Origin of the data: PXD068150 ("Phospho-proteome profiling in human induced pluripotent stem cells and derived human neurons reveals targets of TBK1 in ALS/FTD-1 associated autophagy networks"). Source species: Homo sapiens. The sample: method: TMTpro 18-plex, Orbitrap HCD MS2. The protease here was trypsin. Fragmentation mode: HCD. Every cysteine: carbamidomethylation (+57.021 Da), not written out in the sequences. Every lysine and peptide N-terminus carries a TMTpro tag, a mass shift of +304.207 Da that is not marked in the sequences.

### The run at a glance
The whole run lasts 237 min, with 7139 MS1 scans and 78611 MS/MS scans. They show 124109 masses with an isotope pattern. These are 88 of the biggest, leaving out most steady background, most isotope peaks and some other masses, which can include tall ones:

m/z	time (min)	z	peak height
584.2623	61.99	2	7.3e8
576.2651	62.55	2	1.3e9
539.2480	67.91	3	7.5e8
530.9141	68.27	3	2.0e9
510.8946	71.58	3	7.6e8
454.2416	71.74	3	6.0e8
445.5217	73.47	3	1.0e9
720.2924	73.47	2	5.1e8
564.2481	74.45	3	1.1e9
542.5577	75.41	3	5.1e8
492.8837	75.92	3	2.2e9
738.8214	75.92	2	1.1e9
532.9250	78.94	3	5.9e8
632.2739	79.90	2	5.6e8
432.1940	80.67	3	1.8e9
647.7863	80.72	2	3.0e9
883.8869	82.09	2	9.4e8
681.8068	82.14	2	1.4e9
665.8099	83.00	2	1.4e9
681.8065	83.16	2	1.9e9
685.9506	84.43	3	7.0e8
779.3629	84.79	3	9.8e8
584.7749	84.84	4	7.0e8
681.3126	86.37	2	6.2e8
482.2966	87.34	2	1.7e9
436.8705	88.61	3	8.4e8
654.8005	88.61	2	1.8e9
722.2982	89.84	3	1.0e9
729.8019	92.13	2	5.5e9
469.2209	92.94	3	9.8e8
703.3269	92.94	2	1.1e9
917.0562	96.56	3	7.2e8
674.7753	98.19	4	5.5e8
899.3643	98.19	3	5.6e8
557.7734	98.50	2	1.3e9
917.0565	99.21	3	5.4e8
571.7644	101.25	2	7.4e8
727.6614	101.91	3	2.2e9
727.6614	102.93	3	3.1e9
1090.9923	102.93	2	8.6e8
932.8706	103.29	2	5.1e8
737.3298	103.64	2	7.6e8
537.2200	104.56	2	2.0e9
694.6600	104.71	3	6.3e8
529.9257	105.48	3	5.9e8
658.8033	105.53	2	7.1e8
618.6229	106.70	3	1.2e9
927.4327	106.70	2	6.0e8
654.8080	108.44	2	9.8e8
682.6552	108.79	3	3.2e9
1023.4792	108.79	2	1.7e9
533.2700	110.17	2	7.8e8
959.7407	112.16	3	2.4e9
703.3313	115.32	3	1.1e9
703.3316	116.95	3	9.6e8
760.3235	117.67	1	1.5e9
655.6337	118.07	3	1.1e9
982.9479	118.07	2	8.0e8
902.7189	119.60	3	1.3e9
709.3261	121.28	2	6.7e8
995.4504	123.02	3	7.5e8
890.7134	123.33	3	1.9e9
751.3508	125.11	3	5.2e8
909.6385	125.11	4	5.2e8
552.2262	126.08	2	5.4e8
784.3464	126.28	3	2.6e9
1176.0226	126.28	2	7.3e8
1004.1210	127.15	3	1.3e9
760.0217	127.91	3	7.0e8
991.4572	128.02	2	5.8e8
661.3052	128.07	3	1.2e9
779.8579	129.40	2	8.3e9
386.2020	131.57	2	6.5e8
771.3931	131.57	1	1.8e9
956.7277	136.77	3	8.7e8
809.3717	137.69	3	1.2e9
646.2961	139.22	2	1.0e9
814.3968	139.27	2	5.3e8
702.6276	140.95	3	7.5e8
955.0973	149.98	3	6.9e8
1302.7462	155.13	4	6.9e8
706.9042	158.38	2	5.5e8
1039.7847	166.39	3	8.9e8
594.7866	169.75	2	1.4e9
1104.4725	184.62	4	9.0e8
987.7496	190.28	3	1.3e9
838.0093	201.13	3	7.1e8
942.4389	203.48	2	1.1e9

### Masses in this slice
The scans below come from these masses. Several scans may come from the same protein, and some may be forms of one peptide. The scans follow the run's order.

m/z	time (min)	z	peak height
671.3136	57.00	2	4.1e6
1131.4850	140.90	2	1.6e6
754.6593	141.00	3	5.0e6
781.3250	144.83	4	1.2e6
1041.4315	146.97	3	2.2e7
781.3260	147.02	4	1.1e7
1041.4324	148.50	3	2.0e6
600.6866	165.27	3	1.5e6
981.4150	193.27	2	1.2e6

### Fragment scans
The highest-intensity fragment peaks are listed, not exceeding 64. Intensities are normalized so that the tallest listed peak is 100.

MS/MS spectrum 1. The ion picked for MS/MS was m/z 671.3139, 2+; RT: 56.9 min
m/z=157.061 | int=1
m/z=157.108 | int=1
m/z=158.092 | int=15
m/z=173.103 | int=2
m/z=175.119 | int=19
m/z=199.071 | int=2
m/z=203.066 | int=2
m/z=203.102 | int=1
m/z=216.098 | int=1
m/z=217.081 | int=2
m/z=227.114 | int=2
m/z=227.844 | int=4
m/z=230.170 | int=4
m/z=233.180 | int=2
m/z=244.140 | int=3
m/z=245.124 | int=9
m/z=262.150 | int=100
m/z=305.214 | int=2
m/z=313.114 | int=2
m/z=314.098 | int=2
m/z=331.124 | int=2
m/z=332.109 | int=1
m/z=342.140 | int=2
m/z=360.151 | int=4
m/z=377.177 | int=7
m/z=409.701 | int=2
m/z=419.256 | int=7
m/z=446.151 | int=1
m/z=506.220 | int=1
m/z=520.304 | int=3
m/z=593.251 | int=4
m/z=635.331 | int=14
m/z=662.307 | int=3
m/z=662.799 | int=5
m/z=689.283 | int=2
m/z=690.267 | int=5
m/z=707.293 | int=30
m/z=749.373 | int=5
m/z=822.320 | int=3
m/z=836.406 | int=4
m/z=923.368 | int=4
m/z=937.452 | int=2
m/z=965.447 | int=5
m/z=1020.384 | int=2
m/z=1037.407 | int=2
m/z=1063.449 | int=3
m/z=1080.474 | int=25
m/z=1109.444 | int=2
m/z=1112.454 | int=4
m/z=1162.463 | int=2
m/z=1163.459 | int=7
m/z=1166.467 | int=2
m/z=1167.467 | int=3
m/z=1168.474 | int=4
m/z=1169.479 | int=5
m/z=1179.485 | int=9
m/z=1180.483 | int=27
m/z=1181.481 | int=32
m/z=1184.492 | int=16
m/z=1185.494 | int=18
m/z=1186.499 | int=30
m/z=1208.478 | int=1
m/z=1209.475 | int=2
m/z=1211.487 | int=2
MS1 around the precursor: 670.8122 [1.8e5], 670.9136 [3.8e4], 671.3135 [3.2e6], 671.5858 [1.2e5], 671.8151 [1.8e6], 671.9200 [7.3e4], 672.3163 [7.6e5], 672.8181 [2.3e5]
Ion assignments:
175.119: y1
262.150: y2
377.177: y3
506.220: y4
593.251: y5
707.293: y6
822.320: y7
923.368: y8
419.256: b1
520.304: b2
635.331: b3
749.373: b4
836.406: b5
965.447: b6
1080.474: b7
157.108: y1-18
158.092: y1-17
244.140: y2-18
245.124: y2-17
360.151: y3-17
689.283: y6-18
690.267: y6-17
1063.449: b7-17
937.452: a6
662.307: precursor-18^2
662.799: precursor-17^2
199.071: TD-18 internal
203.066: DS internal
217.081: TD internal
313.114: TDN-18 internal
314.098: SED-18 internal
331.124: TDN internal
332.109: SED internal
446.151: DNSE internal
305.214: whole tag
Best match: NTDNSEDSR
P(correct): 99%
Protein: Protein polybromo-1 (PBRM1, Q86U86)

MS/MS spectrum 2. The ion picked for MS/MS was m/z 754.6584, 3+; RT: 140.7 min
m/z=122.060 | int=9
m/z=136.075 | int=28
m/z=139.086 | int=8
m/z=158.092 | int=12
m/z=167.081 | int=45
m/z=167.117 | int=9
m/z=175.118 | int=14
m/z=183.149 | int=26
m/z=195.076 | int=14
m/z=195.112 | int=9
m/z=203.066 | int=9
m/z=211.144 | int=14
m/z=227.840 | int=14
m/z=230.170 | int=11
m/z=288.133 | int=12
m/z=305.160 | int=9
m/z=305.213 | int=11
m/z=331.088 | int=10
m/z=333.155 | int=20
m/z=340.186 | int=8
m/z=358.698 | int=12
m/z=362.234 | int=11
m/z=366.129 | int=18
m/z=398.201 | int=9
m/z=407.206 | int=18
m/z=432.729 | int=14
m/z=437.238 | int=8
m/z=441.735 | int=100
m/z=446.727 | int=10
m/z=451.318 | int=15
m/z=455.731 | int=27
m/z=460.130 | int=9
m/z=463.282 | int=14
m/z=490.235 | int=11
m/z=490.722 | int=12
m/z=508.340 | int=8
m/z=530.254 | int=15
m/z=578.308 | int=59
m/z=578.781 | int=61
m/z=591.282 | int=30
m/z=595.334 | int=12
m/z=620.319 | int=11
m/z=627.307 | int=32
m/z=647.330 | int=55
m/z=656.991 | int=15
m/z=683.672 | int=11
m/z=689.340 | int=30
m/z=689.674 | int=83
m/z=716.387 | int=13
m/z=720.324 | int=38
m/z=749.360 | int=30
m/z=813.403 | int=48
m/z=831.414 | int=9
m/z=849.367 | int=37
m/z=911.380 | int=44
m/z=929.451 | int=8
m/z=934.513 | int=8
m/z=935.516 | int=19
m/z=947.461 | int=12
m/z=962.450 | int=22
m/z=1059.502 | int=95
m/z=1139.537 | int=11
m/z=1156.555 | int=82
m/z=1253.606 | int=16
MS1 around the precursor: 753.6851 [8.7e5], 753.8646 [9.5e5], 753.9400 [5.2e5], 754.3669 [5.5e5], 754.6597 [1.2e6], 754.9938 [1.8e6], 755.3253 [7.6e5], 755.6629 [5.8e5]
Ion assignments:
175.118: y1
490.235: y5
591.282: y6
720.324: y7
849.367: y8
962.450: y9
1059.502: y10
530.254: y10^2
1156.555: y11
578.781: y11^2
1253.606: y12
627.307: y12^2
362.234: b1
463.282: b2
578.308: b3
158.092: y1-17
1139.537: y11-17
647.330: b4-98
911.380: b6-98
167.117: PP-28 internal
183.149: PL-28 internal
195.112: PP internal
211.144: PL internal
340.186: PLE internal
437.238: PPLE internal
305.213: whole tag
Best match: GTDS(ph)PS(ph)PPPLEETSNGGR
P(correct): 99%
Protein: C2 domain-containing protein 3 (C2CD3, Q4AC94)

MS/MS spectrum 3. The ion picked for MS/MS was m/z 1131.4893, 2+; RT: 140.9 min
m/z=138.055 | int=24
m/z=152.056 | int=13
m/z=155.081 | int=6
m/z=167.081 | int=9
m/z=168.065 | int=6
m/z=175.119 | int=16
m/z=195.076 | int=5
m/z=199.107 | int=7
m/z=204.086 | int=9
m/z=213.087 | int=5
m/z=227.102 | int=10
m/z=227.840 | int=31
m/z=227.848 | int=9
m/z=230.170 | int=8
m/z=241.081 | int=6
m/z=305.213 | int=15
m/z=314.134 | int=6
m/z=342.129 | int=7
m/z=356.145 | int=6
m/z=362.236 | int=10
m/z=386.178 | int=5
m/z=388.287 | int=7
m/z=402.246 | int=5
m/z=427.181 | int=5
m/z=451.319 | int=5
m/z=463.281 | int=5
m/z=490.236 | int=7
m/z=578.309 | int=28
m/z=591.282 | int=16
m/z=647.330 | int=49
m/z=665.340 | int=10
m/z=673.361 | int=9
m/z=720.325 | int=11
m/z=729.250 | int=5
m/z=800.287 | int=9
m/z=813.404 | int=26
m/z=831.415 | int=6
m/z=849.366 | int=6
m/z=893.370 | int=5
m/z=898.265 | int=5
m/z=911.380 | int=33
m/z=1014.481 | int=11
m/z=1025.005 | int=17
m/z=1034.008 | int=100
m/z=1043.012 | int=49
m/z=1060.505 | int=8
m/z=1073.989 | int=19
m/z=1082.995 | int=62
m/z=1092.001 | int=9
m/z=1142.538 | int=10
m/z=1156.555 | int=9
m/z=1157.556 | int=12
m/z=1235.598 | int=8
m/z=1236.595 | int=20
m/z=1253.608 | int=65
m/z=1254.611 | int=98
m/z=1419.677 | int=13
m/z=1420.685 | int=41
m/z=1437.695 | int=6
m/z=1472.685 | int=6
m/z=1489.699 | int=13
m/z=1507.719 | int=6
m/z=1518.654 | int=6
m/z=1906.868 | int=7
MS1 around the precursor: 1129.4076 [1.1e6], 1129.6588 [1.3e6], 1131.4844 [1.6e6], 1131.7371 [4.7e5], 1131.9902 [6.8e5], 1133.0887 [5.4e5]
The same neutral mass as scan 2, in a different charge state and at about the same time. Recurring here: scan 2's b3, y1, y5, y6, y7, y8, y11 and y12.
Ion assignments:
175.119: y1
490.236: y5
591.282: y6
720.325: y7
849.366: y8
1156.555: y11
1253.608: y12
362.236: b1
463.281: b2
578.309: b3
386.178: y4-17
1235.598: y12-18
1419.677: y14-98
647.330: b4-98
911.380: b6-98
305.213: whole tag
1157.556: y11 isotope
1254.611: y12 isotope
Best match: GTDS(ph)PS(ph)PPPLEETSNGGR
P(correct): 99%
Protein: C2 domain-containing protein 3 (C2CD3, Q4AC94)

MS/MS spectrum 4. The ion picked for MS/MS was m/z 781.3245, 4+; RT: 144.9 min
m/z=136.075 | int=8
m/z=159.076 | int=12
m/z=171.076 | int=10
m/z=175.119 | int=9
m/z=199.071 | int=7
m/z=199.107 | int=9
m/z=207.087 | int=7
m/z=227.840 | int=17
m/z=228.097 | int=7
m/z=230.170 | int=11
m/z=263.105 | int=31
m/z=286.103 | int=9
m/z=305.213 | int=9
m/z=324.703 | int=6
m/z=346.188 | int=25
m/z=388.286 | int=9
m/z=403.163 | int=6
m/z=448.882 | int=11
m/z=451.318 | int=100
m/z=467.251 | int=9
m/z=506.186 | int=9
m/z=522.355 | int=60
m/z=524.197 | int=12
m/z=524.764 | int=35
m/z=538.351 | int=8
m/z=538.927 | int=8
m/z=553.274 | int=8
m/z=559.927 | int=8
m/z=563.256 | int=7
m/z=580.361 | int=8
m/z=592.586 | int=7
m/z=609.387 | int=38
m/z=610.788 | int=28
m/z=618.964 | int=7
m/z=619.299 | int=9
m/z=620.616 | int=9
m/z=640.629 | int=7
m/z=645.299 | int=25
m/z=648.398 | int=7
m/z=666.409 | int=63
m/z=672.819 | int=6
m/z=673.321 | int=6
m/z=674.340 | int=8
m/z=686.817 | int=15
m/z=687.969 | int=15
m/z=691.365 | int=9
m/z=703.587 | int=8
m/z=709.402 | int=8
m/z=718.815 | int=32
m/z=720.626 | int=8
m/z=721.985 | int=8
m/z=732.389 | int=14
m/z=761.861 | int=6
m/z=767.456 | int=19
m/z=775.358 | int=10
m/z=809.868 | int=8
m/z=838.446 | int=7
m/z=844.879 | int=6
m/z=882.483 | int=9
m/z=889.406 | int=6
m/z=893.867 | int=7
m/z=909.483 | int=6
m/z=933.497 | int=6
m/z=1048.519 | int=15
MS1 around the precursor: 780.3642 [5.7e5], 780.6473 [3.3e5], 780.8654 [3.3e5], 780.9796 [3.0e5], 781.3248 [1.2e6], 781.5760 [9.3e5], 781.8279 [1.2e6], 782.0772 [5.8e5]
Ion assignments:
451.318: y1
522.355: y2
609.387: y3
666.409: y4
767.456: y5
882.483: y6
691.365: b3
346.188: b3^2
933.497: b5
467.251: b5^2
1048.519: b6
524.764: b6^2
553.274: b7^2
610.788: b8^2
648.398: y4-18
324.703: y4-18^2
674.340: b3-17
645.299: b9-98^2
718.815: b10-98^2
775.358: b11-98^2
159.076: TG internal
305.213: whole tag
Best match: RDDIEDGDS(ph)M(ox)ISS(ph)ATS(ph)DTGSAK
P(correct): 20%
Alternative assignments: RDDIEDGDS(ph)M(ox)IS(ph)S(ph)ATSDTGSAK - 20%; RDDIEDGDS(ph)M(ox)ISSAT(ph)S(ph)DTGSAK - 15%; RDDIEDGDS(ph)M(ox)ISS(ph)AT(ph)SDTGSAK - 15%
These differ only in where the modification sits.
Protein: Protein polybromo-1 (PBRM1, Q86U86), if the peptide is right

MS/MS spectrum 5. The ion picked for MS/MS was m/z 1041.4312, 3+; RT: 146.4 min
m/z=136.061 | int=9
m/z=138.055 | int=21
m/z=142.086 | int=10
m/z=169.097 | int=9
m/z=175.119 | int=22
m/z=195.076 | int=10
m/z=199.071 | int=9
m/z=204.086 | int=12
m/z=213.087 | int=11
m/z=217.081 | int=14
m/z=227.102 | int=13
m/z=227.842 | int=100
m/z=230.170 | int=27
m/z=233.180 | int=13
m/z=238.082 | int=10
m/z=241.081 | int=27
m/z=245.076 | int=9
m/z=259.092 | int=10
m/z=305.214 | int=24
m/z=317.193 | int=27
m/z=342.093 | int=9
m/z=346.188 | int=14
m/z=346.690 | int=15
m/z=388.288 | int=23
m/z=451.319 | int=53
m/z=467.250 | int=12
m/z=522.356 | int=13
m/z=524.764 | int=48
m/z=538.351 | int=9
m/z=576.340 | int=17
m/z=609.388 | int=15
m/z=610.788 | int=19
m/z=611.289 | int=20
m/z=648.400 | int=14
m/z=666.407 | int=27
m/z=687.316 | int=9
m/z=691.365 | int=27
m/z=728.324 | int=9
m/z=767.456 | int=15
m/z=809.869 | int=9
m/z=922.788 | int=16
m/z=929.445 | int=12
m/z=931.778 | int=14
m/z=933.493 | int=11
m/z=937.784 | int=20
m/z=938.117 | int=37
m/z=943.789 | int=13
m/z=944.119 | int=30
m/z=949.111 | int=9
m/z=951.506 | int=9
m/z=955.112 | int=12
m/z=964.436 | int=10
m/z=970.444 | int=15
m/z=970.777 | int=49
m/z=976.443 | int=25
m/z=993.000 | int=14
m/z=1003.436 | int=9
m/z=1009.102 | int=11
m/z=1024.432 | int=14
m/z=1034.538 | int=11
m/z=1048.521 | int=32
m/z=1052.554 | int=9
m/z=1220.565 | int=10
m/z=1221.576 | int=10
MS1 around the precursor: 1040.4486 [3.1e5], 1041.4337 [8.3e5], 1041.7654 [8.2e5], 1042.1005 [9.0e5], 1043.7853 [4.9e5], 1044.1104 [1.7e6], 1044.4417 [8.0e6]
Ion assignments:
451.319: y1
522.356: y2
609.388: y3
666.407: y4
767.456: y5
1221.576: y9
611.289: y9^2
576.340: b2
691.365: b3
346.188: b3^2
933.493: b5
467.250: b5^2
1048.521: b6
524.764: b6^2
1220.565: b8
610.788: b8^2
648.400: y4-18
951.506: y7-98
1052.554: y8-98
305.214: whole tag
Best match: RDDIEDGDSM(ox)IS(ph)S(ph)ATS(ph)DTGSAK
P(correct): 50%
Alternative assignments: RDDIEDGDS(ph)M(ox)ISS(ph)ATS(ph)DTGSAK - 15%; RDDIEDGDS(ph)M(ox)IS(ph)SATS(ph)DTGSAK - 15%; RDDIEDGDSM(ox)IS(ph)S(ph)AT(ph)SDTGSAK - 5%
These differ only in where the modification sits.
Protein: Protein polybromo-1 (PBRM1, Q86U86)

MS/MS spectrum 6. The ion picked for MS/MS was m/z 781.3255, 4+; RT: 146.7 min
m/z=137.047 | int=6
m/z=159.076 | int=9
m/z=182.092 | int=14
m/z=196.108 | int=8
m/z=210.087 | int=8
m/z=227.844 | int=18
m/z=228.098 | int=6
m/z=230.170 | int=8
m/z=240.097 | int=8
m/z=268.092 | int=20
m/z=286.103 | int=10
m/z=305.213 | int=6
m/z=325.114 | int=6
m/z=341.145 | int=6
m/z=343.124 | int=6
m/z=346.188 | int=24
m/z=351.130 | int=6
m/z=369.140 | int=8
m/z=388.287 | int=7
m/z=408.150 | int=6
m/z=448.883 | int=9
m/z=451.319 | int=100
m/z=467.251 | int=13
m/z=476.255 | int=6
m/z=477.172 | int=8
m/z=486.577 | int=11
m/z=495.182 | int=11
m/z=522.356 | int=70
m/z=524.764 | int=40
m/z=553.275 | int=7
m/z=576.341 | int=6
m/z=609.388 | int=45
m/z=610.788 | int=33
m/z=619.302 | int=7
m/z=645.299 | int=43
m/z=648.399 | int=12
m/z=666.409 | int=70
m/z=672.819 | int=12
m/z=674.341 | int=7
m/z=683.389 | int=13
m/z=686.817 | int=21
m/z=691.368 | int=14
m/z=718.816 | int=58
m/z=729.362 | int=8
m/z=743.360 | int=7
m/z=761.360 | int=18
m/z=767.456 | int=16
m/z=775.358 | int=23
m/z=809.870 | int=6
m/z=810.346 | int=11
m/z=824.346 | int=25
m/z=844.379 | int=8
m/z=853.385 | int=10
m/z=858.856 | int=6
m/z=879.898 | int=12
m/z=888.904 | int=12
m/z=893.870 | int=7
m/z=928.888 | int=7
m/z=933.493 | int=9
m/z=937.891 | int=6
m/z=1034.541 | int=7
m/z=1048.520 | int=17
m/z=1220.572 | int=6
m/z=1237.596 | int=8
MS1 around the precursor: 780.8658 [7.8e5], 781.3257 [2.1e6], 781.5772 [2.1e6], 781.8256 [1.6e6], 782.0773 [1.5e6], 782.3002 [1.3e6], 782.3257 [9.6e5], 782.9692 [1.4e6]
Ion assignments:
451.319: y1
522.356: y2
609.388: y3
666.409: y4
767.456: y5
576.341: b2
691.368: b3
346.188: b3^2
933.493: b5
467.251: b5^2
1048.520: b6
524.764: b6^2
553.275: b7^2
1220.572: b8
610.788: b8^2
824.346: b11^2
648.399: y4-18
476.255: y7-98^2
674.341: b3-17
645.299: b9-98^2
718.816: b10-98^2
775.358: b11-98^2
858.856: b12-98^2
937.891: b14-98^2
159.076: SA internal
305.213: whole tag
Best match: RDDIEDGDS(ph)M(ox)IS(ph)SATS(ph)DTGSAK
P(correct): 60%
Alternative assignments: RDDIEDGDS(ph)M(ox)IS(ph)SAT(ph)SDTGSAK - 15%; RDDIEDGDS(ph)M(ox)ISS(ph)ATS(ph)DTGSAK - 15%
These differ only in where the modification sits.
Protein: Protein polybromo-1 (PBRM1, Q86U86)

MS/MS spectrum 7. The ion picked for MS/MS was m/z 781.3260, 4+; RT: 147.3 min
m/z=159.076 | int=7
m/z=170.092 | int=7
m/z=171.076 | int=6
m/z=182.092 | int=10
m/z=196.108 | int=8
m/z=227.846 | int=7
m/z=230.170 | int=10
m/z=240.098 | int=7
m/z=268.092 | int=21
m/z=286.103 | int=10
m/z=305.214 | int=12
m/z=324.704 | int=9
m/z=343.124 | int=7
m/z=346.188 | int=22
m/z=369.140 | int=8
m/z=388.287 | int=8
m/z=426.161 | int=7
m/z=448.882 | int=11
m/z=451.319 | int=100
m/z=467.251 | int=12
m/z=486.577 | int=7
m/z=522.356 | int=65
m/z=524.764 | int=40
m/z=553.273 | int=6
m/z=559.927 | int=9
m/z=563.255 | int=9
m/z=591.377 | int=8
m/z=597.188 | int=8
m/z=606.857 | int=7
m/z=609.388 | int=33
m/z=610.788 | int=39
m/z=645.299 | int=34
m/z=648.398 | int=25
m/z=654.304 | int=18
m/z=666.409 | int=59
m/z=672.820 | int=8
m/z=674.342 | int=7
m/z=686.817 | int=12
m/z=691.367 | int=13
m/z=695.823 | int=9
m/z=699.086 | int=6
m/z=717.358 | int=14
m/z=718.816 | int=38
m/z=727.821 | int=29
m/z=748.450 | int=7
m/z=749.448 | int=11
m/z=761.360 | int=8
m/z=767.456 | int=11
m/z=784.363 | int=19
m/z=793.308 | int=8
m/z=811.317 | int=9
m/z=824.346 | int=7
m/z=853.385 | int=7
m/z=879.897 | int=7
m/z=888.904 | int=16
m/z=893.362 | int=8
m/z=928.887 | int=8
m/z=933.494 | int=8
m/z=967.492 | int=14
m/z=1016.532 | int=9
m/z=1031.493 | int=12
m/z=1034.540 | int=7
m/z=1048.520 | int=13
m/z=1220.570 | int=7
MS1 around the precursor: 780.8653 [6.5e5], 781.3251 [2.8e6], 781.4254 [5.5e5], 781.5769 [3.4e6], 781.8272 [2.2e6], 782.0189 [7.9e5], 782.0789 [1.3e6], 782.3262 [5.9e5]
Ion assignments:
451.319: y1
522.356: y2
609.388: y3
666.409: y4
767.456: y5
691.367: b3
346.188: b3^2
933.494: b5
467.251: b5^2
1048.520: b6
524.764: b6^2
553.273: b7^2
1220.570: b8
610.788: b8^2
654.304: b9^2
727.821: b10^2
784.363: b11^2
591.377: y3-18
648.398: y4-18
324.704: y4-18^2
749.448: y5-18
674.342: b3-17
1031.493: b6-17
645.299: b9-18^2
718.816: b10-18^2
159.076: TG internal
305.214: whole tag
Best match: RDDIEDGDSM(ox)ISS(ph)AT(ph)S(ph)DTGSAK
P(correct): 25%
Alternative assignments: RDDIEDGDSM(ox)IS(ph)SAT(ph)S(ph)DTGSAK - 15%; RDDIEDGDSM(ox)IS(ph)S(ph)ATS(ph)DTGSAK - 15%; RDDIEDGDSM(ox)IS(ph)S(ph)AT(ph)SDTGSAK - 10%
These differ only in where the modification sits.
Protein: Protein polybromo-1 (PBRM1, Q86U86), if the peptide is right

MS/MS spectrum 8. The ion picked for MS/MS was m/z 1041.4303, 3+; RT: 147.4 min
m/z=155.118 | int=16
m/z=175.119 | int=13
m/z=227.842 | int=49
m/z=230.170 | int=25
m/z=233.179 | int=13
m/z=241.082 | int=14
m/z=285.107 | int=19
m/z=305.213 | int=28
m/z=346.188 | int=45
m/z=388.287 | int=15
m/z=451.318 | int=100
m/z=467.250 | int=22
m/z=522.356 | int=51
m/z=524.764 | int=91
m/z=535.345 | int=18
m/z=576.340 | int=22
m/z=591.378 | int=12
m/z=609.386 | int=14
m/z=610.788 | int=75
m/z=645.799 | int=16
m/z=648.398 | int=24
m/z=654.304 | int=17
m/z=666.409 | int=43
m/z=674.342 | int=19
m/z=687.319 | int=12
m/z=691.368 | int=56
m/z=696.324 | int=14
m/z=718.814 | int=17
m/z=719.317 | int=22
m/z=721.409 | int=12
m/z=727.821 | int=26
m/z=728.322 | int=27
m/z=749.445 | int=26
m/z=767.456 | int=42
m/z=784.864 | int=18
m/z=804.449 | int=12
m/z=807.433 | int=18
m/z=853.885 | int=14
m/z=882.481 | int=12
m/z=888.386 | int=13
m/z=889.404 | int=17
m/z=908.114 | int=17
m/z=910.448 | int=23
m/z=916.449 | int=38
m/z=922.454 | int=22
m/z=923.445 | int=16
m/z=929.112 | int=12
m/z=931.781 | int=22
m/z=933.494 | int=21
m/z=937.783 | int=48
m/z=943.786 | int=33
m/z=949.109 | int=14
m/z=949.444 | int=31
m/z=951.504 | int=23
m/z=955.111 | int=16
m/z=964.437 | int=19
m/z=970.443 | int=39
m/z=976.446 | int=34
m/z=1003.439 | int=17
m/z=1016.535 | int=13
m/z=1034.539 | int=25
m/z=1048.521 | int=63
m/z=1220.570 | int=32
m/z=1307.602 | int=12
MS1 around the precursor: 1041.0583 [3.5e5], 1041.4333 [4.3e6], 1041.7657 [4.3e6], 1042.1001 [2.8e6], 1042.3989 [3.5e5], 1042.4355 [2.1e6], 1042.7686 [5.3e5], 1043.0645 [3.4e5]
Ion assignments:
451.318: y1
522.356: y2
609.386: y3
666.409: y4
767.456: y5
882.481: y6
576.340: b2
691.368: b3
346.188: b3^2
804.449: b4
933.494: b5
467.250: b5^2
1048.521: b6
524.764: b6^2
1220.570: b8
610.788: b8^2
1307.602: b9
654.304: b9^2
727.821: b10^2
591.378: y3-18
648.398: y4-18
749.445: y5-18
951.504: y7-98
674.342: b3-17
718.814: b10-18^2
305.213: whole tag
719.317: b10-18^2 isotope
728.322: b10^2 isotope
Best match: RDDIEDGDSM(ox)IS(ph)S(ph)ATS(ph)DTGSAK
P(correct): 40%
Alternative assignments: RDDIEDGDSM(ox)ISS(ph)AT(ph)S(ph)DTGSAK - 30%; RDDIEDGDSM(ox)IS(ph)SAT(ph)S(ph)DTGSAK - 20%
These differ only in where the modification sits.
Protein: Protein polybromo-1 (PBRM1, Q86U86)

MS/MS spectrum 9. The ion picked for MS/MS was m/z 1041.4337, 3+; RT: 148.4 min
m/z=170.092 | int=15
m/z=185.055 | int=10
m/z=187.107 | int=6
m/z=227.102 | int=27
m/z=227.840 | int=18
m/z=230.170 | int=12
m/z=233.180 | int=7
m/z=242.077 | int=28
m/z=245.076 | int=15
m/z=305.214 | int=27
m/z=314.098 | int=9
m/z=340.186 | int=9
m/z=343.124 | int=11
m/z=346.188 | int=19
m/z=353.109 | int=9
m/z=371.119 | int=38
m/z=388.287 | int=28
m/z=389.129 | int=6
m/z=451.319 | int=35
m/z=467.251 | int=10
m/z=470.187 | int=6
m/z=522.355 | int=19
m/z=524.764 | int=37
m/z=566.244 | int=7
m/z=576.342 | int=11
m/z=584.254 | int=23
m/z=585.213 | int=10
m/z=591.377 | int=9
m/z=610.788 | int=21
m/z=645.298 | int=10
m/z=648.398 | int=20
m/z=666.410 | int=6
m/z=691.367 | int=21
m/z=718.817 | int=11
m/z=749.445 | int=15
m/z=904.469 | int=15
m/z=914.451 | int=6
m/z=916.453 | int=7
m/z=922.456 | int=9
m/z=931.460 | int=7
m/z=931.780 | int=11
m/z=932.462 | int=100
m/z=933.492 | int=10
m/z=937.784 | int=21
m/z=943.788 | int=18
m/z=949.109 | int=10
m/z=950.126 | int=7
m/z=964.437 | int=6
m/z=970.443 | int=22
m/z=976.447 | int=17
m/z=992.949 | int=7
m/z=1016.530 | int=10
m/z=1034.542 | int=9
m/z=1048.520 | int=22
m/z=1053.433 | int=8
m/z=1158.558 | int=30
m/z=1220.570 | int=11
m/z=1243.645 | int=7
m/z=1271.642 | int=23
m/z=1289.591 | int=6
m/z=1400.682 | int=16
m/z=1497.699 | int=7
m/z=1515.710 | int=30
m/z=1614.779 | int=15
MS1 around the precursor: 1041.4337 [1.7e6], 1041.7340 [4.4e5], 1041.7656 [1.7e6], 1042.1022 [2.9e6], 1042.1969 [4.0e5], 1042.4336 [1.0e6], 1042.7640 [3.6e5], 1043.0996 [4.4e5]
Ion assignments:
451.319: y1
522.355: y2
576.342: b2
691.367: b3
346.188: b3^2
933.492: b5
467.251: b5^2
1048.520: b6
524.764: b6^2
1220.570: b8
610.788: b8^2
591.377: y3-98
648.398: y4-98
749.445: y5-98
1289.591: b9-98
645.298: b9-98^2
718.817: b10-98^2
305.214: whole tag
Best match: RDDIEDGDS(ph)M(ox)ISSATS(ph)DTGS(ph)AK
P(correct): 20%
Alternative assignments: RDDIEDGDS(ph)M(ox)ISS(ph)ATSDTGS(ph)AK - 15%; RDDIEDGDS(ph)M(ox)ISSAT(ph)SDTGS(ph)AK - 10%; RDDIEDGDS(ph)M(ox)IS(ph)SATSDTGS(ph)AK - 10%
These differ only in where the modification sits.
Protein: Protein polybromo-1 (PBRM1, Q86U86), if the peptide is right

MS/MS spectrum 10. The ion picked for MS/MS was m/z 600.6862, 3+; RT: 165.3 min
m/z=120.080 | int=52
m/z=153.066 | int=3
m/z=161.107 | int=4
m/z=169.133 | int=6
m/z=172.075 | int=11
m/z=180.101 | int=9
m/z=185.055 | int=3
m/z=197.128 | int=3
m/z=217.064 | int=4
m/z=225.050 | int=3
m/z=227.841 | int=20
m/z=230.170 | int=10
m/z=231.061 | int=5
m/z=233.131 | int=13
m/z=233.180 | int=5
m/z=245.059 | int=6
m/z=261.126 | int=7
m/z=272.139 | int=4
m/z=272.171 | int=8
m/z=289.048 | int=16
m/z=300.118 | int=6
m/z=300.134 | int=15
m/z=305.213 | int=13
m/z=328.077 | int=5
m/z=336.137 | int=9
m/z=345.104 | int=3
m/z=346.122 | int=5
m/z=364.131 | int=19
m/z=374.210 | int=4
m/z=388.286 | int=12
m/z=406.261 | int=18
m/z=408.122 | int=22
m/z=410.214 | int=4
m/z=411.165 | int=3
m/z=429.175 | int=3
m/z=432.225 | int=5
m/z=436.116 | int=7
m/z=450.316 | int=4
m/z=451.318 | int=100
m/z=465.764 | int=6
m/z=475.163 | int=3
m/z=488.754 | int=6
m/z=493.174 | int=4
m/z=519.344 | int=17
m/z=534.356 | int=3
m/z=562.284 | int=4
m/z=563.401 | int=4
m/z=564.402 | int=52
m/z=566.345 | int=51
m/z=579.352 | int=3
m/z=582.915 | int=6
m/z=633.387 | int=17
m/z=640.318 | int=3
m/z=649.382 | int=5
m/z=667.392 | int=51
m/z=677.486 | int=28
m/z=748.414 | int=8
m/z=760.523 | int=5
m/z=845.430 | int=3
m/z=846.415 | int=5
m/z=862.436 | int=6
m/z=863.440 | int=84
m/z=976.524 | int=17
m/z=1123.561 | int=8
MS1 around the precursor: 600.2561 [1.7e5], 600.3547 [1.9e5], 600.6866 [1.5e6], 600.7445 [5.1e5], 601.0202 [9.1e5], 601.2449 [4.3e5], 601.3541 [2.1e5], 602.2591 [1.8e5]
Ion assignments:
451.318: y1
564.402: y2
677.486: y3
406.261: b1
519.344: b2
633.387: b3
748.414: b4
863.440: b5
976.524: b6
1123.561: b7
760.523: y4-64
845.430: b5-18
846.415: b5-17
579.352: precursor-64^3
231.061: N(deam)D internal
233.131: IM(ox)-28 internal
261.126: IM(ox) internal
345.104: NN(deam)D internal
374.210: IM(ox)L internal
305.213: whole tag
Best match: TLNN(deam)DIM(ox)LIK
P(correct): 98%
Protein: Serine protease 1 (PRSS1, P00760, Bos taurus), a common contaminant

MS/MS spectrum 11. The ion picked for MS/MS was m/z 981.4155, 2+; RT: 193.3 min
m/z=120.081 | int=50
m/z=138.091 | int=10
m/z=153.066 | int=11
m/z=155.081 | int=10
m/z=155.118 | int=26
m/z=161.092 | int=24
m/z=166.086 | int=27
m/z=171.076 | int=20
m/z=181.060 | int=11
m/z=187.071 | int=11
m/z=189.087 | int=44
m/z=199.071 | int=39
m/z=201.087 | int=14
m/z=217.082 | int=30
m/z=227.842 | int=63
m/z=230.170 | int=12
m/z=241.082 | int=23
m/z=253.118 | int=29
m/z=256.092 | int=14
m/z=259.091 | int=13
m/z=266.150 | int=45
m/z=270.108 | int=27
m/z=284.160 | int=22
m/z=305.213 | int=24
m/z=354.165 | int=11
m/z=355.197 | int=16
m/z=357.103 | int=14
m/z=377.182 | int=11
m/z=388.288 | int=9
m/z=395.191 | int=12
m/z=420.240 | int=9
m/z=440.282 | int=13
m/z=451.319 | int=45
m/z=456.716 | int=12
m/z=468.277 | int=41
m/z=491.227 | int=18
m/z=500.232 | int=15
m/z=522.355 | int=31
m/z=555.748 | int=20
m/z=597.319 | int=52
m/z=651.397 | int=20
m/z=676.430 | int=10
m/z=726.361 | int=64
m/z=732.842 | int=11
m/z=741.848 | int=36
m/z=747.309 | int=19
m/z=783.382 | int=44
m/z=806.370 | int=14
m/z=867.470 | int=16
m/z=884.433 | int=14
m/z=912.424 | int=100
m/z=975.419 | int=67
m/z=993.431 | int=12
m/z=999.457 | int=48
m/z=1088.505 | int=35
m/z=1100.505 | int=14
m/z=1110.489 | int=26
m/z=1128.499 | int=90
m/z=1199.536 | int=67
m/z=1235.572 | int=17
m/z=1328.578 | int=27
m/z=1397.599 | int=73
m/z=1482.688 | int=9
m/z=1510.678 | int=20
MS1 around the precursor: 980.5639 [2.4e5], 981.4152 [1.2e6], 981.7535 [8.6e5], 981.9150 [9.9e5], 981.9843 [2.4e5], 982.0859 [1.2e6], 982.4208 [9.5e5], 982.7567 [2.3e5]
Ion assignments:
166.086: y1
253.118: y2
354.165: y3
468.277: b1
597.319: b2
726.361: b3
783.382: b4
912.424: b5
999.457: b6
1128.499: b7
1199.536: b8
1328.578: b9
1110.489: b7-18
1397.599: b10-98
1510.678: b11-98
440.282: a1
884.433: a5
1100.505: a7
161.092: TS-28 internal
171.076: TS-18 internal
187.071: EG internal
189.087: TS internal
199.071: ES-18 internal
201.087: EA internal
217.082: ES internal
241.082: EE-18 internal
259.091: EE internal
120.081: Imm-F
305.213: whole tag
Best match: YEEGESEAES(ph)ITSF
P(correct): 98%
Protein: Protein polybromo-1 (PBRM1, Q86U86)

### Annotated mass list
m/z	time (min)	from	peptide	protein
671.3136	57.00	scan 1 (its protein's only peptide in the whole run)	NTDNSEDSR	PBRM1 (rests on one peptide)
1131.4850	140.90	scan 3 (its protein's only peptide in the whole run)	GTDS(ph)PS(ph)PPPLEETSNGGR	C2CD3 (rests on one peptide)
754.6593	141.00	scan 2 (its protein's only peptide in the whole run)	GTDS(ph)PS(ph)PPPLEETSNGGR	C2CD3 (rests on one peptide)
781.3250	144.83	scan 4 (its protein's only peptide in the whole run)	RDDIEDGDS(ph)M(ox)ISS(ph)ATS(ph)DTGSAK (only a guess)	PBRM1, if the peptide is right (rests on one peptide)
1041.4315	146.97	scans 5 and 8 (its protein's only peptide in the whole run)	RDDIEDGDSM(ox)IS(ph)S(ph)ATS(ph)DTGSAK (site uncertain)	PBRM1 (rests on one peptide)
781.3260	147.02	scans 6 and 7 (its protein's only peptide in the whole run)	RDDIEDGDS(ph)M(ox)IS(ph)SATS(ph)DTGSAK (site uncertain)	PBRM1 (rests on one peptide)
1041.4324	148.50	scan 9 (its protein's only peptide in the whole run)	RDDIEDGDS(ph)M(ox)ISSATS(ph)DTGS(ph)AK (only a guess)	PBRM1, if the peptide is right (rests on one peptide)
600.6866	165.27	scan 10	TLNN(deam)DIM(ox)LIK	PRSS1 of Bos taurus, a contaminant
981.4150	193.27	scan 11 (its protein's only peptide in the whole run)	YEEGESEAES(ph)ITSF	PBRM1 (rests on one peptide)

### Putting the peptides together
- Scans 1, 5, 6, 8 and 11: 3 peptides of Protein polybromo-1 (PBRM1, Q86U86). These scans cover residues 366-379, 490-511 and 1112-1120 of its 1689 residues. Scans 4, 7 and 9 may belong here too.